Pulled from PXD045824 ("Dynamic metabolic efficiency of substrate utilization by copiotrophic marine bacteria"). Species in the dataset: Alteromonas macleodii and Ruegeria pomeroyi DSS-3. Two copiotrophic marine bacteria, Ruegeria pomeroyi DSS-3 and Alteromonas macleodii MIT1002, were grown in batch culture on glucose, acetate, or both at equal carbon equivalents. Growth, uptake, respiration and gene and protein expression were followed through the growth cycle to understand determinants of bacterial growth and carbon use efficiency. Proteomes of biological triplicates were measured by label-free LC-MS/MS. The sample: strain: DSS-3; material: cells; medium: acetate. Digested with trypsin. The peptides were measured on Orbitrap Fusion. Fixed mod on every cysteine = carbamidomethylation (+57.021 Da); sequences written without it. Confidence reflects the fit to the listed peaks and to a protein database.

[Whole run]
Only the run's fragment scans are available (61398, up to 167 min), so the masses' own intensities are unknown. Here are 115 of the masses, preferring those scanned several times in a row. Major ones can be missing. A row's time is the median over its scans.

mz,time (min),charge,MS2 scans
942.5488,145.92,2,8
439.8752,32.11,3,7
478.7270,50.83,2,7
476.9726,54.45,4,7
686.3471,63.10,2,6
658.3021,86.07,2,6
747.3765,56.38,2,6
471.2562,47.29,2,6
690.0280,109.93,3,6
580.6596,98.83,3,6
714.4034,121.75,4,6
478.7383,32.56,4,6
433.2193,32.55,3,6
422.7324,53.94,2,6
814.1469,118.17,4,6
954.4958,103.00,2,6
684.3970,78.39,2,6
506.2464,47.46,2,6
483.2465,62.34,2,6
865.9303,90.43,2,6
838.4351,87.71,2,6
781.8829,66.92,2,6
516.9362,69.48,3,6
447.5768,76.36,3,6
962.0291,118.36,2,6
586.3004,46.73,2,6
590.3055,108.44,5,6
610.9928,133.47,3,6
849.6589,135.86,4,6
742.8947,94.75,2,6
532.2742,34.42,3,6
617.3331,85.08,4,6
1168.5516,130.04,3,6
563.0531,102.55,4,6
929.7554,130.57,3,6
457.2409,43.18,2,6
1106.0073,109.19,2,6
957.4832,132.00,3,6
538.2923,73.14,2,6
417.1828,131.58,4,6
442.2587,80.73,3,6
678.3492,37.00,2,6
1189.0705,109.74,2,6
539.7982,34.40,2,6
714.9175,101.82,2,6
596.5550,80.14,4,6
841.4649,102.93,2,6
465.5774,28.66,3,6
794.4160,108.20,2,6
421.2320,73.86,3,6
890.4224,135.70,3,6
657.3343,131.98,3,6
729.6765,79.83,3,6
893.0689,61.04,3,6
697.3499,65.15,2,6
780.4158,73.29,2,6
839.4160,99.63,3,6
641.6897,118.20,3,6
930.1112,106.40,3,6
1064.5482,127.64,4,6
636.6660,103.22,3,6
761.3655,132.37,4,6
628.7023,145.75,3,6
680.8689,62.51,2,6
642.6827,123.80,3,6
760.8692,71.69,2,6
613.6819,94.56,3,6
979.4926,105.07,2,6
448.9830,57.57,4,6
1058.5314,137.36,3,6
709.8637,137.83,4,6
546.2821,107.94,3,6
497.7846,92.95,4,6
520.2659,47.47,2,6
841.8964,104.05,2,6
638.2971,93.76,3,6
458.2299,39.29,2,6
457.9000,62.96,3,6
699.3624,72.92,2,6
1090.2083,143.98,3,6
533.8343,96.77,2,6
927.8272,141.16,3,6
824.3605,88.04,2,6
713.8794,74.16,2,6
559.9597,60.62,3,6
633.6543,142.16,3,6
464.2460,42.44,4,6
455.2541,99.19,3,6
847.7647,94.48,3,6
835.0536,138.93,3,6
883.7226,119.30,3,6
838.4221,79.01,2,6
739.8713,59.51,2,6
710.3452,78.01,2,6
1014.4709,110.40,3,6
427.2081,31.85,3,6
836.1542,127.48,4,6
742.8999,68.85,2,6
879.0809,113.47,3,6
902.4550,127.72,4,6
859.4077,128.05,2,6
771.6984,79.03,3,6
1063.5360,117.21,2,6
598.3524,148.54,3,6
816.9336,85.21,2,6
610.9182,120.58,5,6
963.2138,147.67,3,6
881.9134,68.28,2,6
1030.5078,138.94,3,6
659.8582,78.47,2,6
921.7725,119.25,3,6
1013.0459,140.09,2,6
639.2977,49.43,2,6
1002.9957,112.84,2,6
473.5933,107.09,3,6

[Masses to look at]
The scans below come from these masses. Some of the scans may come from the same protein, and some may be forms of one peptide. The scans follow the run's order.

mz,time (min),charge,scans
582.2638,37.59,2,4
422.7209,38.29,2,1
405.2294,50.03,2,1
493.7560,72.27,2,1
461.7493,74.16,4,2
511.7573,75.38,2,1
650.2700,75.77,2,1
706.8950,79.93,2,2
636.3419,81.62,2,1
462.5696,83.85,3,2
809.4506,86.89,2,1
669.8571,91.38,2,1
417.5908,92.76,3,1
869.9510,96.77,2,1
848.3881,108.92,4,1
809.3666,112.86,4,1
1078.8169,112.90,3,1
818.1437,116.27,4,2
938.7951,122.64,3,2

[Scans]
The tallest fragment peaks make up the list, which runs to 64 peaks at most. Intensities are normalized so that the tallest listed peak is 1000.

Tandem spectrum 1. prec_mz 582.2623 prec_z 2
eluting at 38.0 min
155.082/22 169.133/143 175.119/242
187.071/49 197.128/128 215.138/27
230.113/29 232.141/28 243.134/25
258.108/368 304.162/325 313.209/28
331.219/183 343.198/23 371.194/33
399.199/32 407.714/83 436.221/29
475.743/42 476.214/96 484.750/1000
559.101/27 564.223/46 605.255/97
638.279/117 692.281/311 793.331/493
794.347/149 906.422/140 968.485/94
Fragment annotation:
175.119	y1
187.071	GE internal
197.128	LT-H2O internal
215.138	LT internal
230.113	a3
243.134	EL internal
258.108	b3
304.162	y2
343.198	a4
371.194	b4
476.214	y4
605.255	y5
692.281	y6
793.331	y7
906.422	y8
Assignment: AGELTSEGDER
Posterior probability: 99%
From: Methyltransferase (SPO0641, Q5LVQ9)

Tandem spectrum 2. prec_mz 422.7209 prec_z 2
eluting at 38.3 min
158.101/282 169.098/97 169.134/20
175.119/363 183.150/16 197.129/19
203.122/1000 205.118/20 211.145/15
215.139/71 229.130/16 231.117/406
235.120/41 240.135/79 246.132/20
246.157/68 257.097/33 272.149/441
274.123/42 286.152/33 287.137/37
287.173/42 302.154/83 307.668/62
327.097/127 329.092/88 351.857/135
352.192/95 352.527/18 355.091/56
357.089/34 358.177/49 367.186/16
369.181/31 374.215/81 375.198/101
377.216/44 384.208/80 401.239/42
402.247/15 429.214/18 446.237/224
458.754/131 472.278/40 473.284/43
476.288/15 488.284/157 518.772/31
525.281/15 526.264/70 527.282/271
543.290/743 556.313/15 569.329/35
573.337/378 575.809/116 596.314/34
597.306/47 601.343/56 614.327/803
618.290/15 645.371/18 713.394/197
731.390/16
Fragment annotation:
169.098	AP internal
175.119	y1
203.122	a2
231.117	b2
240.135	APA internal
272.149	y5++
286.152	y2-H2O
287.137	y2-NH3
302.154	b3
307.668	y6++
358.177	y3-NH3
375.198	y3
429.214	y4-NH3
446.237	y4
525.281	y5-H2O
526.264	y5-NH3
543.290	y5
596.314	y6-H2O
597.306	y6-NH3
614.327	y6
713.394	y7
Assignment: MVAPAAER
Posterior probability: 99%
From: Methyltransferase (SPO0641, Q5LVQ9)

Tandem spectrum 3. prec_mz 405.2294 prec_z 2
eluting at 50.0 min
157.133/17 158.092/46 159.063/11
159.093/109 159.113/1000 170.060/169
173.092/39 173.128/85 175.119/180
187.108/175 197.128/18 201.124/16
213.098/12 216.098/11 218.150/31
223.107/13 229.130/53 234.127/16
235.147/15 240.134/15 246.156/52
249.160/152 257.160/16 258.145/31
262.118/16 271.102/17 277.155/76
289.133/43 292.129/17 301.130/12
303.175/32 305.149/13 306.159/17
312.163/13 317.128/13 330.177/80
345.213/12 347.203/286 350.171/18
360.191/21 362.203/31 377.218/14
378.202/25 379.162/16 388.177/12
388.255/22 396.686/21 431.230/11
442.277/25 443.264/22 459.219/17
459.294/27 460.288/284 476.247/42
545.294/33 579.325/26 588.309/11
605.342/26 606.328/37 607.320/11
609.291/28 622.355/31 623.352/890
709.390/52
Fragment annotation:
158.092	y1-NH3
159.113	a2
173.092	TA internal
175.119	y1
187.108	b2
229.130	y2-NH3
246.156	y2
249.160	YL-CO internal
277.155	YL internal
303.175	y5-H2O++
330.177	y3-NH3
347.203	y3
350.171	b3
360.191	YLT-H2O internal
378.202	YLT internal
442.277	y4-H2O
443.264	y4-NH3
460.288	y4
605.342	y5-H2O
606.328	y5-NH3
623.352	y5
Assignment: SVYLTAR
Posterior probability: 99%
From: Oxidoreductase, short chain dehydrogenase/reductase family (SPO0128, Q5LWS2)

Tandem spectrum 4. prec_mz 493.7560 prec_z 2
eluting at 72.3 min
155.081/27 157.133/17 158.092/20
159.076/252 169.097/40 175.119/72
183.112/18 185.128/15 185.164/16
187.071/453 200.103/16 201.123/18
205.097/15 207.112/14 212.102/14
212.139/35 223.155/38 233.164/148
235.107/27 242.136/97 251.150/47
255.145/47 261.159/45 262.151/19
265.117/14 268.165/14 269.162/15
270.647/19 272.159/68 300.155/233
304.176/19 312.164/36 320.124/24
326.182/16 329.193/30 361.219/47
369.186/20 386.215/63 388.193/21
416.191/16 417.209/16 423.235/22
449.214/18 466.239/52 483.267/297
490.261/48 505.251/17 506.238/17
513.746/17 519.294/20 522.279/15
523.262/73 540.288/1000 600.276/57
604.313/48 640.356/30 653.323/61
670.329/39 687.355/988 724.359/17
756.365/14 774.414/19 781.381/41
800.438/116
Fragment annotation:
155.081	GP internal
157.133	AL-CO internal
158.092	y1-NH3
159.076	a2
175.119	y1
185.128	AL internal
187.071	b2
205.097	FG internal
212.102	GPG internal
233.164	LF-CO internal
242.136	y5++
255.145	y2-NH3
261.159	LF internal
270.647	y6++
272.159	a3
300.155	b3
312.164	y3-NH3
329.193	y3
369.186	y4-NH3
386.215	y4
466.239	y5-NH3
483.267	y5
523.262	y6-NH3
540.288	y6
670.329	y7-NH3
687.355	y7
800.438	y8
Assignment: DALFGPGGPR
Posterior probability: 99%
From: D-isomer specific 2-hydroxyacid dehydrogenase family protein (SPO1700, Q5LSR6)

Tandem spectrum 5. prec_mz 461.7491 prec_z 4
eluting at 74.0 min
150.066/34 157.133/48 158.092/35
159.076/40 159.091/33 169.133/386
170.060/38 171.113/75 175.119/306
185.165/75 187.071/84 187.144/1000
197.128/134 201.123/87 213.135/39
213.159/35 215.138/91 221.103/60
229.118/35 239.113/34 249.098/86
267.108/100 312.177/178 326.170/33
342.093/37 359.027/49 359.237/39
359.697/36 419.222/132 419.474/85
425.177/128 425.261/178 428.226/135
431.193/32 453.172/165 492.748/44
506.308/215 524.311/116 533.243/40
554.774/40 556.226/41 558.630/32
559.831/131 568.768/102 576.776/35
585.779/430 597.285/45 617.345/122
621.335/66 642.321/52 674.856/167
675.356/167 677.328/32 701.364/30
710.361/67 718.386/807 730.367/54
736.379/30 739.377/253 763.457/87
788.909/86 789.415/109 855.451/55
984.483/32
Fragment annotation:
158.092	y1-NH3
171.113	b2
175.119	y1
213.135	y3++
312.177	y2
326.170	PVE internal
419.222	y15++++
419.474	y15++++ iso1
425.261	y3
524.311	y9++
556.226	PVEDD internal
558.630	y15+++
559.831	y10++
617.345	y11++
674.856	y12++
675.356	y12++ iso1
701.364	b14-H2O++
710.361	b14++
730.367	y13-H2O++
739.377	y13++
763.457	y7
788.909	y14++
789.415	y14++ iso1
Assignment: GLPVEDDAQRPGALLHR
Posterior probability: 99%
From: Metal-binding protein (SPO2861, Q5LPI7)
Looks chimeric with: TLGEEHPDFAIR, 3+, precursor 462.24. Ions: b2 215.138, y3 359.237, y4 506.308, y5 621.335, y6 718.386, y7 855.451, y8 984.483

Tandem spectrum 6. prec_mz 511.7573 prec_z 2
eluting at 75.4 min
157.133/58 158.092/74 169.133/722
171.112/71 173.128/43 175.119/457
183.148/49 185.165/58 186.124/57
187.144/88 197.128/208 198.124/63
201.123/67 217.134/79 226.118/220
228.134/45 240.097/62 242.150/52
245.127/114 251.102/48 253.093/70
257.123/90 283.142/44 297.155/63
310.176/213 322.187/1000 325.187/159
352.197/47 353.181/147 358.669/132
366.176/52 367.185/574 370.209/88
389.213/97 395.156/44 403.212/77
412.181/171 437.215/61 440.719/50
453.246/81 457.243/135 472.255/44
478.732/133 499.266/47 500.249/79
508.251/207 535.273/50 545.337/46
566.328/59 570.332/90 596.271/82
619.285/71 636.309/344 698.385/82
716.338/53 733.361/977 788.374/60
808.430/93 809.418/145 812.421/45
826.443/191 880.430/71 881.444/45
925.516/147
Fragment annotation:
158.092	y1-NH3
175.119	y1
198.124	PQ-CO internal
217.134	FP-CO internal
226.118	PQ internal
245.127	FP internal
297.155	PQA internal
322.187	y2
358.669	y6-NH3++
367.185	y6++
412.181	PQAD internal
437.215	y3
440.719	y7++
508.251	y4
619.285	y5-NH3
636.309	y5
716.338	y6-NH3
733.361	y6
880.430	y7
Assignment: AAFPQADFR
Posterior probability: 99%
From: D-isomer specific 2-hydroxyacid dehydrogenase family protein (SPO1700, Q5LSR6)
Looks chimeric with: PVQQLFYK, 2+, precursor 511.79. Ions: b2 197.128, y2 310.176, b3 325.187, b4 453.246, y3 457.243, b5 566.328, y4 570.332, y5 698.385, y6 826.443, y7 925.516

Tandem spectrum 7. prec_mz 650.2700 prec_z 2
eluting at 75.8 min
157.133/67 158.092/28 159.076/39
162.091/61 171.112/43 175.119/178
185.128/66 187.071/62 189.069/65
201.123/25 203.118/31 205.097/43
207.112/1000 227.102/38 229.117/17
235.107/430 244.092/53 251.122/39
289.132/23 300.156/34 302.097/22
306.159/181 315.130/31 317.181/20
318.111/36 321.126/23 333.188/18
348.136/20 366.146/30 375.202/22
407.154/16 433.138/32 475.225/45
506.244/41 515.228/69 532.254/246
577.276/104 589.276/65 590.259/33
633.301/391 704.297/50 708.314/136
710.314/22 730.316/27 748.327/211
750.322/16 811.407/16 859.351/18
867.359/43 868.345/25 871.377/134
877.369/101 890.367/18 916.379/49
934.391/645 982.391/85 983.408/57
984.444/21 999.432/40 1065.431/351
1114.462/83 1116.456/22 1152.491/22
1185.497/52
Fragment annotation:
158.092	y1-NH3
159.076	GE-CO internal
175.119	y1
187.071	GE internal
189.069	MG internal
207.112	a2
227.102	PE internal
235.107	b2
289.132	y2-NH3
302.097	GED internal
306.159	y2
318.111	MGE internal
348.136	b3-H2O
366.146	b3
433.138	MGED internal
515.228	y4-NH3
532.254	y4
633.301	y5
730.316	y6-H2O
748.327	y6
859.351	y7-H2O
877.369	y7
916.379	y8-H2O
934.391	y8
1065.431	y9
Assignment: SFMGEDTPEMR
Posterior probability: 99%
From: Oxidoreductase, short chain dehydrogenase/reductase family (SPO0128, Q5LWS2)
Looks chimeric with: IADQYMAMAER, 2+, precursor 649.80. Ions: b2 185.128, b3 300.156, y5 577.276, y6 708.314, y7 871.377, y8 999.432, y9 1114.462, y10 1185.497

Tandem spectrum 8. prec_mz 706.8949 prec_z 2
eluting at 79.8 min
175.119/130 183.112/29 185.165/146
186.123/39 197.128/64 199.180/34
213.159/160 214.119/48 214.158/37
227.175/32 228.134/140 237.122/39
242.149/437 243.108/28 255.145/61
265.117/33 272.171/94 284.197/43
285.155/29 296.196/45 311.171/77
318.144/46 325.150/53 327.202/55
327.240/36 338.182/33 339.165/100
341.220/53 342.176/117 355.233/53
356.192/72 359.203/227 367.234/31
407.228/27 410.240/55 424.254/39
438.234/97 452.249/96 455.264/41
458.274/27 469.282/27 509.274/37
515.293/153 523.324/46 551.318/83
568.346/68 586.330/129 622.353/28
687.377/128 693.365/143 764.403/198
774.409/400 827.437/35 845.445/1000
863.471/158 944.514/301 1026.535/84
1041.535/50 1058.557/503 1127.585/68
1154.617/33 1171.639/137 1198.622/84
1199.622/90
Fragment annotation:
175.119	y1
186.123	NV-CO internal
199.180	IL-CO internal
214.119	NV internal
214.158	a3
227.175	IL internal
228.134	LN internal
242.149	b3
255.145	y2-NH3
272.171	y2
285.155	NVA internal
327.202	LNV internal
327.240	a4
341.220	ILN internal
342.176	y3-NH3
355.233	b4
359.203	y3
452.249	b5-NH3
458.274	y4
515.293	y5
551.318	b6-NH3
568.346	b6
586.330	y6
622.353	b7-NH3
687.377	y7
774.409	y8
827.437	y9-H2O
845.445	y9
944.514	y10
1041.535	y11-NH3
1058.557	y11
1154.617	y12-NH3
1171.639	y12
Assignment: GAILNVASTAGVSPR
Posterior probability: 99%
From: Oxidoreductase, short chain dehydrogenase/reductase family (SPO0128, Q5LWS2)

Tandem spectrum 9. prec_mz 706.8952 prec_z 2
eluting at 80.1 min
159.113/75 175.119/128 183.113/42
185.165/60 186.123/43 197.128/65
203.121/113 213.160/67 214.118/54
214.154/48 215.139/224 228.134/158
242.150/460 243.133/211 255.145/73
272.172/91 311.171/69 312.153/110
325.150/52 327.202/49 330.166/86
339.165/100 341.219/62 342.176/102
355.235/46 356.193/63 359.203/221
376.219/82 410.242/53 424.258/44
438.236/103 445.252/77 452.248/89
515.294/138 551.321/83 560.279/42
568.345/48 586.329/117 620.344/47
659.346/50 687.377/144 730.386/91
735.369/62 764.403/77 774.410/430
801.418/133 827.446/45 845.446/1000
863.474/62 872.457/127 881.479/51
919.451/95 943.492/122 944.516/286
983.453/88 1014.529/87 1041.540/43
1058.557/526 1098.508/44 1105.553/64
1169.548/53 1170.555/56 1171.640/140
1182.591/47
Same precursor as scan 8 and at about the same time. The peaks in common include that scan's y5, y6, y7, y8, y9, y10, y11 and y12.
Fragment annotation:
175.119	y1
186.123	NV-CO internal
214.118	NV internal
214.154	a3
228.134	LN internal
242.150	b3
255.145	y2-NH3
272.172	y2
327.202	LNV internal
341.219	ILN internal
342.176	y3-NH3
355.235	b4
359.203	y3
452.248	b5-NH3
515.294	y5
551.321	b6-NH3
568.345	b6
586.329	y6
687.377	y7
774.410	y8
845.446	y9
881.479	b10-NH3
944.516	y10
1041.540	y11-NH3
1058.557	y11
1171.640	y12
Assignment: GAILNVASTAGVSPR
Posterior probability: 99%
From: Oxidoreductase, short chain dehydrogenase/reductase family (SPO0128, Q5LWS2)

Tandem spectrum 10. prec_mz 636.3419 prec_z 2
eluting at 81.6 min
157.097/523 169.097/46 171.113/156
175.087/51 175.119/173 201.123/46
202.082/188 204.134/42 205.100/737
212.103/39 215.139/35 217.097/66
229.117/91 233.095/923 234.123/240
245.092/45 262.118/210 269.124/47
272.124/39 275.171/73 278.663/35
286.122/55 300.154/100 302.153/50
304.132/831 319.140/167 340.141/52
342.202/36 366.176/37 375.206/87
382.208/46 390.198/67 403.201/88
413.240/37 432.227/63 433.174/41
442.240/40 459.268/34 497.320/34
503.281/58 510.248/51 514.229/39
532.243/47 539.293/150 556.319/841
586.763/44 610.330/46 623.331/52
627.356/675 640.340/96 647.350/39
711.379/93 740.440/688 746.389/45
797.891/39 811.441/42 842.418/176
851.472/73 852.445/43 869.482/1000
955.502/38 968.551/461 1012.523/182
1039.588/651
Fragment annotation:
169.097	AP internal
171.113	AV internal
175.119	y1
201.123	VE-CO internal
205.100	a2
212.103	PN internal
229.117	VE internal
233.095	b2
269.124	PNG internal
286.122	b3-H2O
300.154	AVE internal
302.153	MAV internal
304.132	b3
342.202	VEL internal
375.206	a4
382.208	PNGI internal
403.201	b4
413.240	AVEL internal
442.240	y4-NH3
459.268	y4
514.229	b5-H2O
532.243	b5
539.293	y5-NH3
556.319	y5
610.330	y6-NH3
627.356	y6
740.440	y7
851.472	y8-H2O
869.482	y8
968.551	y9
1039.588	y10
Assignment: TMAVELAPNGIR
Posterior probability: 99%
From: Oxidoreductase, short chain dehydrogenase/reductase family (SPO0128, Q5LWS2)
Looks chimeric with: NFGIMAHIDAGK, 2+, precursor 637.32. Ions: y2 204.134, b2 262.118, y3 275.171, b3 319.140, y4 390.198, b4 432.227, y5 503.281, y6 640.340, y7 711.379, y8 842.418, y9 955.502, y10 1012.523

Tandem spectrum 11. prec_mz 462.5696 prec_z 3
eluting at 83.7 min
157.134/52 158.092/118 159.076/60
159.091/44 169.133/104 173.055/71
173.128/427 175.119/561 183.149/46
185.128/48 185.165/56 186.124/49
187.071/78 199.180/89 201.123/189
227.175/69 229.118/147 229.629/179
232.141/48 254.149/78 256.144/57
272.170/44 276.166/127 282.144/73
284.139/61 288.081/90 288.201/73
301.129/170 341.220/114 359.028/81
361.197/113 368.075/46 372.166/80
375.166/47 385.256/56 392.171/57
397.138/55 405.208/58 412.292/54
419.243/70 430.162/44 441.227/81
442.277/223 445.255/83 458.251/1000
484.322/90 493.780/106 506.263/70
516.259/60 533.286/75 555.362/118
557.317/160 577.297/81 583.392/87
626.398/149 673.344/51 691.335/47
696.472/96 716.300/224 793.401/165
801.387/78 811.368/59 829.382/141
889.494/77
Fragment annotation:
158.092	y1-NH3
159.091	W immonium
175.119	y1
229.629	y3++
301.129	b2
361.197	y2
372.166	b3
441.227	y3-NH3
458.251	y3
557.317	y4
716.300	b7
801.387	a8
811.368	b8-H2O
829.382	b8
Assignment: YHATADGLVPWR
Posterior probability: 99%
From: Metal-binding protein (SPO2861, Q5LPI7)
Looks chimeric with: VEIVVIPR, 2+, precursor 462.80. Ions: b2 229.118, y2 272.170, y3 385.256, y4 484.322, y5 583.392, y6 696.472

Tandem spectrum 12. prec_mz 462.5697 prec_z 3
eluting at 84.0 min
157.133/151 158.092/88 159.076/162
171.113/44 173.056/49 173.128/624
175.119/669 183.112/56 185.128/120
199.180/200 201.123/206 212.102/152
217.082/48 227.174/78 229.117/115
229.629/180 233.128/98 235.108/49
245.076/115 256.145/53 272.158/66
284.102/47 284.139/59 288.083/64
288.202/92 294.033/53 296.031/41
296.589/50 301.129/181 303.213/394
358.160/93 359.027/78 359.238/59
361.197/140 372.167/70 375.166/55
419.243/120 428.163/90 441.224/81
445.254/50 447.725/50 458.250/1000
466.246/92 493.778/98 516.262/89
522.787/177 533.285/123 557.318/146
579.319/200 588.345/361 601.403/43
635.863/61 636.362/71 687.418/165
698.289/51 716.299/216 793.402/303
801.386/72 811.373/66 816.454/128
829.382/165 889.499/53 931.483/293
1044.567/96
The same precursor as scan 11 and at about the same time. Shared peaks include scan 11's b3, b7, b8, y1, y2, y3, y3++ and y4.
Fragment annotation:
158.092	y1-NH3
175.119	y1
229.629	y3++
301.129	b2
361.197	y2
372.167	b3
441.224	y3-NH3
458.250	y3
557.318	y4
698.289	b7-H2O
716.299	b7
801.386	a8
811.373	b8-H2O
829.382	b8
Assignment: YHATADGLVPWR
Posterior probability: 99%
From: Metal-binding protein (SPO2861, Q5LPI7)
Looks chimeric with: ASALLDEVGLDKR, 3+, precursor 462.92. Ions: b2 159.076, y2 303.213, y5 588.345, y6 687.418, y7 816.454, y8 931.483, y9 1044.567

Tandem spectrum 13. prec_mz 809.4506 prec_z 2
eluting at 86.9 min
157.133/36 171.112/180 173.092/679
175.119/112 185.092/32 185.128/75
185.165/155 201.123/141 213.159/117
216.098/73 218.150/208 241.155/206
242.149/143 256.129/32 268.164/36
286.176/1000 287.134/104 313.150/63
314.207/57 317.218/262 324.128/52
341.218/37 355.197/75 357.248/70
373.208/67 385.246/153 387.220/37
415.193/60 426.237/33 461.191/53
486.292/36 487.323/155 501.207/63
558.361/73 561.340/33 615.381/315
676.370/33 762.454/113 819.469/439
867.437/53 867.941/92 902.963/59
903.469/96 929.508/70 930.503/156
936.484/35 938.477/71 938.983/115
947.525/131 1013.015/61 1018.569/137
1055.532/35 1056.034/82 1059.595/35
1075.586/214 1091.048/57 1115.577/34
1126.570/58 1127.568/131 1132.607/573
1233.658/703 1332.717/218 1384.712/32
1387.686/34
Fragment annotation:
157.133	AI-CO internal
171.112	GI internal
173.092	b2
185.128	AI internal
185.165	IV-CO internal
201.123	y2-NH3
213.159	IV internal
216.098	TGG internal
218.150	y2
242.149	AGI internal
268.164	b3-H2O
286.176	b3
287.134	TGGA internal
314.207	IVT internal
317.218	y3
341.218	AGIV internal
357.248	a4
385.246	b4
486.292	b5
487.323	y5
558.361	y6
615.381	y7
762.454	y8
819.469	y9
930.503	y10-NH3
947.525	y10
1018.569	y11
1075.586	y12
1115.577	y13-NH3
1132.607	y13
1233.658	y14
1332.717	y15
Assignment: TAIVTGGAQGFGAGIVAK
Posterior probability: 99%
From: Oxidoreductase, short chain dehydrogenase/reductase family (SPO0128, Q5LWS2)

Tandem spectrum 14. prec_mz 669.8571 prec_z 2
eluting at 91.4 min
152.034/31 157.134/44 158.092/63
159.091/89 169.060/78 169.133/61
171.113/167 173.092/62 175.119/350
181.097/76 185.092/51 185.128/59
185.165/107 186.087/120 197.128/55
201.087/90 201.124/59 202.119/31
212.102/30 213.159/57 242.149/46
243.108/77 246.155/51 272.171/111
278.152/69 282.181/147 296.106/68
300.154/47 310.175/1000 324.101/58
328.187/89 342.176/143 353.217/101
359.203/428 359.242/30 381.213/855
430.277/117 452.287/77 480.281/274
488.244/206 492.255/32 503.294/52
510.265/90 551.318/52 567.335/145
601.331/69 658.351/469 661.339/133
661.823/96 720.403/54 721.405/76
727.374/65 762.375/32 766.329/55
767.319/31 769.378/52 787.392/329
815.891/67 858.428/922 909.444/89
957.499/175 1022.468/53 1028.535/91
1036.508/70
Fragment annotation: none made
Assignment: no confident match

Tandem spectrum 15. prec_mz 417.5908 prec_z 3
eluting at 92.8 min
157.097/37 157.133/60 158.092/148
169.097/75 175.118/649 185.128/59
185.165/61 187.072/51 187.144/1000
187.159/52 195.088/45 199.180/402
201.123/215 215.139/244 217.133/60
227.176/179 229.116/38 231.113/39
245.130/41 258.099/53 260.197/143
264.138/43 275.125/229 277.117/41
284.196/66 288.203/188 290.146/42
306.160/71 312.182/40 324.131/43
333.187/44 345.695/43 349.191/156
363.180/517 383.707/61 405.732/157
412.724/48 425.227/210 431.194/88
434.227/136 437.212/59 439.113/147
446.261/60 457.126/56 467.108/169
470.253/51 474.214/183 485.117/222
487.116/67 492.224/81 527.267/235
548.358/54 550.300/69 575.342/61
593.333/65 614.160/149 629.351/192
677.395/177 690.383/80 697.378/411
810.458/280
Fragment annotation:
158.092	y1-NH3
175.118	y1
187.144	a2
215.139	b2
264.138	y5++
284.196	IIG internal
333.187	y3
349.191	y7++
405.732	y8++
527.267	y5
697.378	y7
810.458	y8
Assignment: TLLIIGLGHTGR
Posterior probability: 99%
From: D-isomer specific 2-hydroxyacid dehydrogenase family protein (SPO1700, Q5LSR6)

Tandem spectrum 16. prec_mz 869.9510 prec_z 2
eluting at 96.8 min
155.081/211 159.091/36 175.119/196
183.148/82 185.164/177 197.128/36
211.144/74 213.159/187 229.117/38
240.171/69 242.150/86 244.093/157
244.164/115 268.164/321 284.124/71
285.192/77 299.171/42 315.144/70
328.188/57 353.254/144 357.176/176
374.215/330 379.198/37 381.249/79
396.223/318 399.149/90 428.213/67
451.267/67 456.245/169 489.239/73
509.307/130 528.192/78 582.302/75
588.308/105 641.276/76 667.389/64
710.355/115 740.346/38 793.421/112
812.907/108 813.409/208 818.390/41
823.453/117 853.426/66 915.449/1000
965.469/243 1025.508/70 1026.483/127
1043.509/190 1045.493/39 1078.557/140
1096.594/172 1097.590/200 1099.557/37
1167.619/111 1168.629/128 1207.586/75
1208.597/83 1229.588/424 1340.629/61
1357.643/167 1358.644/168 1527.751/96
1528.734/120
Fragment annotation:
155.081	PG internal
159.091	W immonium
175.119	y1
183.148	a2
211.144	b2
229.117	EV internal
240.171	a3
242.150	LQ internal
268.164	b3
299.171	GLQ internal
315.144	QW internal
353.254	a4
374.215	y3
381.249	b4
396.223	PGLQ internal
489.239	y4
509.307	b5
582.302	PGLQW internal
588.308	y5
710.355	PGLQWQ internal
812.907	y14++
813.409	y14++ iso1
915.449	y8
1025.508	y9-H2O
1026.483	y9-NH3
1043.509	y9
1229.588	y10
1340.629	y11-NH3
1357.643	y11
1358.644	y11 iso1
1527.751	y13
Assignment: LPGLQWQPTEVDAQR isolated at M+1
Posterior probability: 99%
From: Methyltransferase (SPO0641, Q5LVQ9)

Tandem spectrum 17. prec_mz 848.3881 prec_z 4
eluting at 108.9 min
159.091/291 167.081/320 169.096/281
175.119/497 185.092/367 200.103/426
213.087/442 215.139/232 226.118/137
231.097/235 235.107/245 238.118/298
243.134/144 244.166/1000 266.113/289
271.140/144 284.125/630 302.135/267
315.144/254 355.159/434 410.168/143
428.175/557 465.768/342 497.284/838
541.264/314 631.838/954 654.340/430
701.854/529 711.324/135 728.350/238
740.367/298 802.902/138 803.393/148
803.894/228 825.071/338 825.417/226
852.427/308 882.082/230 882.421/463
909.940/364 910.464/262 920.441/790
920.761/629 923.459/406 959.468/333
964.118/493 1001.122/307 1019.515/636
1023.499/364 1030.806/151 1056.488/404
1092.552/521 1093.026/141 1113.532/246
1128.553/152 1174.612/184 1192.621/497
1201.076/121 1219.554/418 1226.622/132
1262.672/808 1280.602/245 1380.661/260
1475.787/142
Fragment annotation:
175.119	y1
213.087	b2-H2O
231.097	b2
271.140	AAQ internal
284.125	b3-H2O
302.135	b3
355.159	b4-H2O
465.768	y9++
701.854	y14++
728.350	y21+++
802.902	y16++
852.427	y17++
882.082	y26+++
882.421	y26+++ iso1
909.940	y18++
920.441	y27+++
959.468	y19++
964.118	y28+++
1023.499	y20++
1201.076	y23++
Assignment: ETAAQMDGDAFAHQVDVSDGNSVDAMAAAALRR
Posterior probability: 90%
From: Oxidoreductase, short chain dehydrogenase/reductase family (SPO0128, Q5LWS2)

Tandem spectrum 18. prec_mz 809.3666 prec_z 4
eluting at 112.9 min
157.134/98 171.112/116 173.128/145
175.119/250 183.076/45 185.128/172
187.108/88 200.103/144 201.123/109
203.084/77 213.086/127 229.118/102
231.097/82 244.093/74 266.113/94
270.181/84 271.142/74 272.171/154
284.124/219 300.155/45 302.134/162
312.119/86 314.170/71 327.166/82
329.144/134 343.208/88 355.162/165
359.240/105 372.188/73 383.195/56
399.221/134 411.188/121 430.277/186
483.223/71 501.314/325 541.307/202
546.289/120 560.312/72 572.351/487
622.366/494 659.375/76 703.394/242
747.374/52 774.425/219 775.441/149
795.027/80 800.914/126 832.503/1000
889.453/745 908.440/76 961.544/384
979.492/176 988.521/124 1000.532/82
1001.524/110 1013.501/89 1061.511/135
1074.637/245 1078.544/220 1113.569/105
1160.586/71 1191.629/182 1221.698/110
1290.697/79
Compared with scan 17, this peptide measures about 156.09 Da lighter. Shared peaks include that scan's b2, b3 and y1.
Fragment annotation:
175.119	y1
213.086	b2-H2O
231.097	b2
244.093	GDA internal
271.142	AAQ internal
284.124	b3-H2O
302.134	b3
314.170	VDV internal
355.162	b4-H2O
359.240	y3
372.188	TAAQ internal
430.277	y4
483.223	b5-H2O
501.314	y5
572.351	y6
703.394	y7
774.425	y8
889.453	y9
988.521	y10
Assignment: ETAAQMDGDAFAHQVDVSDGNSVDAMAAAALR
Posterior probability: 90%
From: Oxidoreductase, short chain dehydrogenase/reductase family (SPO0128, Q5LWS2)

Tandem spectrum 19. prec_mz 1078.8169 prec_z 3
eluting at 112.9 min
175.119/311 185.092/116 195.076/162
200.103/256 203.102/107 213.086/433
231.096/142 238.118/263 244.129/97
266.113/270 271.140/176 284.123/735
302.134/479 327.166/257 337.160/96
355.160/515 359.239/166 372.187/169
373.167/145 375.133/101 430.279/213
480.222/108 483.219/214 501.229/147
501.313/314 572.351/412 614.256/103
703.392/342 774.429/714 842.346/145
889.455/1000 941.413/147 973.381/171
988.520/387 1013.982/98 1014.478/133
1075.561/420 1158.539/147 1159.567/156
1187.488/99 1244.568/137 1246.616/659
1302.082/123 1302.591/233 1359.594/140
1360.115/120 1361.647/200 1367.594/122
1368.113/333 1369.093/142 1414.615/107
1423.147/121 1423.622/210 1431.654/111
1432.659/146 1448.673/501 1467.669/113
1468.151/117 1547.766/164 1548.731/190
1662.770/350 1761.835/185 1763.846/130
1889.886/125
Same neutral mass as scan 18, at another charge and at about the same time. Recurring here: scan 18's y3, y4, y5, y6, y7, y8, y9 and y10.
Fragment annotation:
175.119	y1
200.103	AQ internal
203.102	a2
213.086	b2-H2O
231.096	b2
244.129	TAA internal
271.140	AAQ internal
284.123	b3-H2O
302.134	b3
337.160	AHQ internal
355.160	b4-H2O
359.239	y3
372.187	TAAQ internal
373.167	b4
375.133	QMD internal
430.279	y4
480.222	HQVD internal
483.219	b5-H2O
501.229	b5
501.313	y5
572.351	y6
614.256	b6-H2O
703.392	y7
774.429	y8
889.455	y9
988.520	y10
1013.982	y20++
1014.478	y20++ iso1
1075.561	y11
1158.539	y23++
1244.568	y25++
1246.616	y13
1302.082	y26++
1302.591	y26++ iso1
1361.647	y14
1431.654	y28++
1448.673	y15
1662.770	y17
1761.835	y18
1889.886	y19
Assignment: ETAAQMDGDAFAHQVDVSDGNSVDAMAAAALR
Posterior probability: 99%
From: Oxidoreductase, short chain dehydrogenase/reductase family (SPO0128, Q5LWS2)

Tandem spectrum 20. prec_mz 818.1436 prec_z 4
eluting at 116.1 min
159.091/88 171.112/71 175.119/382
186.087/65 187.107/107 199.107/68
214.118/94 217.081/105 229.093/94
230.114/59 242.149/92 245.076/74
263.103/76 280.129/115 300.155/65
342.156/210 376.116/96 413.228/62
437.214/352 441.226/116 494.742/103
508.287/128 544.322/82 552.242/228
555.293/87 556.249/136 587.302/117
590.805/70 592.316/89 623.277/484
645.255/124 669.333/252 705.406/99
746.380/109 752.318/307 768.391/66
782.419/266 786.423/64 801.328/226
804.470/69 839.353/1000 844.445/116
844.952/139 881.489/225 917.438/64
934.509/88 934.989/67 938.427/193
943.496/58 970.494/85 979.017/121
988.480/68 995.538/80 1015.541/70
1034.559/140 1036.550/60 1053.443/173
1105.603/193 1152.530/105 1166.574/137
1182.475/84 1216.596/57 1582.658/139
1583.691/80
Fragment annotation:
171.112	PT-CO internal
175.119	y1
186.087	NA internal
187.107	VS internal
199.107	PT internal
214.118	VN internal
217.081	SE internal
229.093	NN internal
245.076	ED internal
263.103	DF internal
342.156	b3
376.116	MED internal
413.228	a4
437.214	y3
441.226	b4
552.242	y4
555.293	b10++
556.249	b5
590.805	b11++
623.277	y5
645.255	PTAMED internal
669.333	b6
752.318	y6
782.419	b7
839.353	y7
844.445	b16++
844.952	b16++ iso1
881.489	b8
934.989	b18-NH3++
938.427	y8
943.496	b18++
970.494	b19-NH3++
979.017	b19++
995.538	b9
1053.443	y9
1166.574	b22++
1182.475	y10
1582.658	y14
Assignment: FGHVDILVNNAGVTHLPTAMEDVSEADFDR
Posterior probability: 99%
From: Oxidoreductase, short chain dehydrogenase/reductase family (SPO0128, Q5LWS2)

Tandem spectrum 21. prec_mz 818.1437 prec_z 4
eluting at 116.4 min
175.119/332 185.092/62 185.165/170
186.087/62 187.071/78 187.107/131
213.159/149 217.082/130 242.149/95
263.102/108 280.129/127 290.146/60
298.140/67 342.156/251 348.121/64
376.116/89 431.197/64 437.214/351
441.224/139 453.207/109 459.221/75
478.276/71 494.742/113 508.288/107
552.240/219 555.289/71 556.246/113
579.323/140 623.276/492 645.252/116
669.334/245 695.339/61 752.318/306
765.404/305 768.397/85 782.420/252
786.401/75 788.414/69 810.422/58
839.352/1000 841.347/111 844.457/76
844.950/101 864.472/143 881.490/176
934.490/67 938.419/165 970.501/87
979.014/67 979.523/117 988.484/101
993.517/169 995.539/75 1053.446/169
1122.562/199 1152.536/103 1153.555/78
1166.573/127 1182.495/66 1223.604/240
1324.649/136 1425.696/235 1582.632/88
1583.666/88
The same precursor as scan 20 and at about the same time. The peaks in common include scan 20's y3, y4, y5, y6, y7, y8, y9 and y10.
Fragment annotation:
175.119	y1
185.165	LV-CO internal
186.087	NA internal
187.071	AD internal
187.107	VS internal
213.159	LV internal
217.082	SE internal
263.102	DF internal
290.146	y2
342.156	b3
376.116	MED internal
437.214	y3
441.224	b4
552.240	y4
555.289	b10++
556.246	b5
623.276	y5
645.252	PTAMED internal
669.334	b6
752.318	y6
782.420	b7
839.352	y7
844.457	b16++
881.490	b8
934.490	b18-H2O++
938.419	y8
970.501	b19-NH3++
979.014	b19++
979.523	b19++ iso1
995.539	b9
1053.446	y9
1166.573	b22++
1182.495	y10
Assignment: FGHVDILVNNAGVTHLPTAMEDVSEADFDR
Posterior probability: 99%
From: Oxidoreductase, short chain dehydrogenase/reductase family (SPO0128, Q5LWS2)

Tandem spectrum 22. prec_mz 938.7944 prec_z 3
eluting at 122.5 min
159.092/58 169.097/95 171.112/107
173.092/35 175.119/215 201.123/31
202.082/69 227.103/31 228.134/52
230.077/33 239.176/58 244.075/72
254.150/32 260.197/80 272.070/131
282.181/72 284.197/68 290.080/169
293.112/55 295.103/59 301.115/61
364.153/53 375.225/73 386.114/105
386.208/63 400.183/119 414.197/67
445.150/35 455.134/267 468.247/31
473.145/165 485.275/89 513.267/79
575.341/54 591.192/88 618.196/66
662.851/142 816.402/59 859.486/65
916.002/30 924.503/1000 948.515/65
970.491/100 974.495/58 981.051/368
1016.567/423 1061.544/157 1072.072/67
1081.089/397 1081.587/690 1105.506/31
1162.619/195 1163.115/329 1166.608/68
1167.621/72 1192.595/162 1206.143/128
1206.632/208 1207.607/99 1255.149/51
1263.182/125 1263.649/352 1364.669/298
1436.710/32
Fragment annotation:
169.097	PA internal
175.119	y1
202.082	NS internal
227.103	PE internal
272.070	b2-H2O
282.181	ALP internal
290.080	b2
293.112	YE internal
364.153	YEA internal
386.114	b3-H2O
473.145	b4-H2O
662.851	y11++
924.503	y16++
948.515	y8
981.051	y17++
1016.567	y18++
1072.072	y19-H2O++
1081.089	y19++
1081.587	y19++ iso1
1162.619	y20++
1163.115	y20++ iso1
1206.143	y21++
1436.710	y12-NH3
Assignment: ECNSYEALPALIEGYRPEVVYSVR
Posterior probability: 90%
From: D-isomer specific 2-hydroxyacid dehydrogenase family protein (SPO1700, Q5LSR6)
Looks chimeric with: VADNITAMSDGNLTVDLK, 2+, precursor 938.97. Ions: b2 171.112, y2 260.197, y3 375.225, b4 400.183, b5 513.267, y5 575.341, y8 859.486, y10 1061.544, y11 1192.595, y13 1364.669

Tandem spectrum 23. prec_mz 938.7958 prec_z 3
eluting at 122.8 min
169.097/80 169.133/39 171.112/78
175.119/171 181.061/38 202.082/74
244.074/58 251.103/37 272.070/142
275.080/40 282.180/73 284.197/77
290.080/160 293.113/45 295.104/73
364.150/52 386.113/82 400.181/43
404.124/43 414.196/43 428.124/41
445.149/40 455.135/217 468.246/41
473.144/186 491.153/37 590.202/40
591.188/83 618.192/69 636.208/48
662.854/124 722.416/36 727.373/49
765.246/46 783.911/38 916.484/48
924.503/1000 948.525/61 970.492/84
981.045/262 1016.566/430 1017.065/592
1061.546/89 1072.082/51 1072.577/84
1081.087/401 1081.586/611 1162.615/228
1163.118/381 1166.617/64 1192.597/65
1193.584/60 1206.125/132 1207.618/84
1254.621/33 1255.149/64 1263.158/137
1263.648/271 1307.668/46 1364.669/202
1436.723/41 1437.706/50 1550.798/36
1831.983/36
The same precursor as scan 22 and at about the same time. Recurring here: scan 22's y8, y11++, y16++, y17++, y18++, y19++, y20++ and y21++.
Fragment annotation:
169.097	PA internal
175.119	y1
202.082	NS internal
251.103	SY internal
272.070	b2-H2O
275.080	CN internal
282.180	ALP internal
290.080	b2
293.113	YE internal
364.150	YEA internal
386.113	b3-H2O
404.124	b3
473.144	b4-H2O
491.153	b4
636.208	b5-H2O
662.854	y11++
722.416	y6
727.373	y12++
765.246	b6-H2O
783.911	y13++
924.503	y16++
948.525	y8
981.045	y17++
1016.566	y18++
1017.065	y18++ iso1
1072.082	y19-H2O++
1072.577	y19-NH3++
1081.087	y19++
1081.586	y19++ iso1
1162.615	y20++
1163.118	y20++ iso1
1206.125	y21++
1263.158	y22++
1307.668	y11-NH3
1436.723	y12-NH3
Assignment: ECNSYEALPALIEGYRPEVVYSVR
Posterior probability: 99%
From: D-isomer specific 2-hydroxyacid dehydrogenase family protein (SPO1700, Q5LSR6)

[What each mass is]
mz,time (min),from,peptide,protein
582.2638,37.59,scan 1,AGELTSEGDER,Methyltransferase (Q5LVQ9)
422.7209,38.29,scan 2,MVAPAAER,Methyltransferase (Q5LVQ9)
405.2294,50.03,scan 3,SVYLTAR,"Oxidoreductase, short chain dehydrogenase/reductase family (Q5LWS2)"
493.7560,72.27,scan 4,DALFGPGGPR,D-isomer specific 2-hydroxyacid dehydrogenase family protein (Q5LSR6)
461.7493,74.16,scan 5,GLPVEDDAQRPGALLHR,Metal-binding protein (Q5LPI7)
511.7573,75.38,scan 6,AAFPQADFR,D-isomer specific 2-hydroxyacid dehydrogenase family protein (Q5LSR6)
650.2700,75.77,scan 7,SFMGEDTPEMR,"Oxidoreductase, short chain dehydrogenase/reductase family (Q5LWS2)"
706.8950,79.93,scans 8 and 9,GAILNVASTAGVSPR,"Oxidoreductase, short chain dehydrogenase/reductase family (Q5LWS2)"
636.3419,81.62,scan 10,TMAVELAPNGIR,"Oxidoreductase, short chain dehydrogenase/reductase family (Q5LWS2)"
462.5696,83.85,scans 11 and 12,YHATADGLVPWR,Metal-binding protein (Q5LPI7)
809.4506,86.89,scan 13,TAIVTGGAQGFGAGIVAK,"Oxidoreductase, short chain dehydrogenase/reductase family (Q5LWS2)"
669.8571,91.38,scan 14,no label,-
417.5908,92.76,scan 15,TLLIIGLGHTGR,D-isomer specific 2-hydroxyacid dehydrogenase family protein (Q5LSR6)
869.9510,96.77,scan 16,LPGLQWQPTEVDAQR isolated at M+1,Methyltransferase (Q5LVQ9)
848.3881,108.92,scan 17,ETAAQMDGDAFAHQVDVSDGNSVDAMAAAALRR,"Oxidoreductase, short chain dehydrogenase/reductase family (Q5LWS2)"
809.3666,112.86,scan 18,ETAAQMDGDAFAHQVDVSDGNSVDAMAAAALR,"Oxidoreductase, short chain dehydrogenase/reductase family (Q5LWS2)"
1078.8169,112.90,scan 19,ETAAQMDGDAFAHQVDVSDGNSVDAMAAAALR,"Oxidoreductase, short chain dehydrogenase/reductase family (Q5LWS2)"
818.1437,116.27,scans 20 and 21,FGHVDILVNNAGVTHLPTAMEDVSEADFDR,"Oxidoreductase, short chain dehydrogenase/reductase family (Q5LWS2)"
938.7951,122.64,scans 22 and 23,ECNSYEALPALIEGYRPEVVYSVR,D-isomer specific 2-hydroxyacid dehydrogenase family protein (Q5LSR6)

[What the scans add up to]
- Scans 1, 2 and 16: 3 peptides of Methyltransferase (SPO0641, Q5LVQ9). These scans cover residues 20-27, 64-78 and 155-165 of its 216 residues.
- Scans 3, 7, 8, 9, 10, 13, 17, 18, 19, 20 and 21: 8 peptides of Oxidoreductase, short chain dehydrogenase/reductase family (SPO0128, Q5LWS2). These scans cover residues 10-27, 47-109, 117-123, 135-149, 168-179 and 195-205 of its 251 residues.
- Scans 4, 6, 15, 22 and 23: 4 peptides of D-isomer specific 2-hydroxyacid dehydrogenase family protein (SPO1700, Q5LSR6). These scans cover residues 23-55, 65-74 and 146-157 of its 322 residues.
- Scans 5, 11 and 12: 2 peptides of Metal-binding protein (SPO2861, Q5LPI7). These scans cover residues 26-42 and 102-113 of its 132 residues.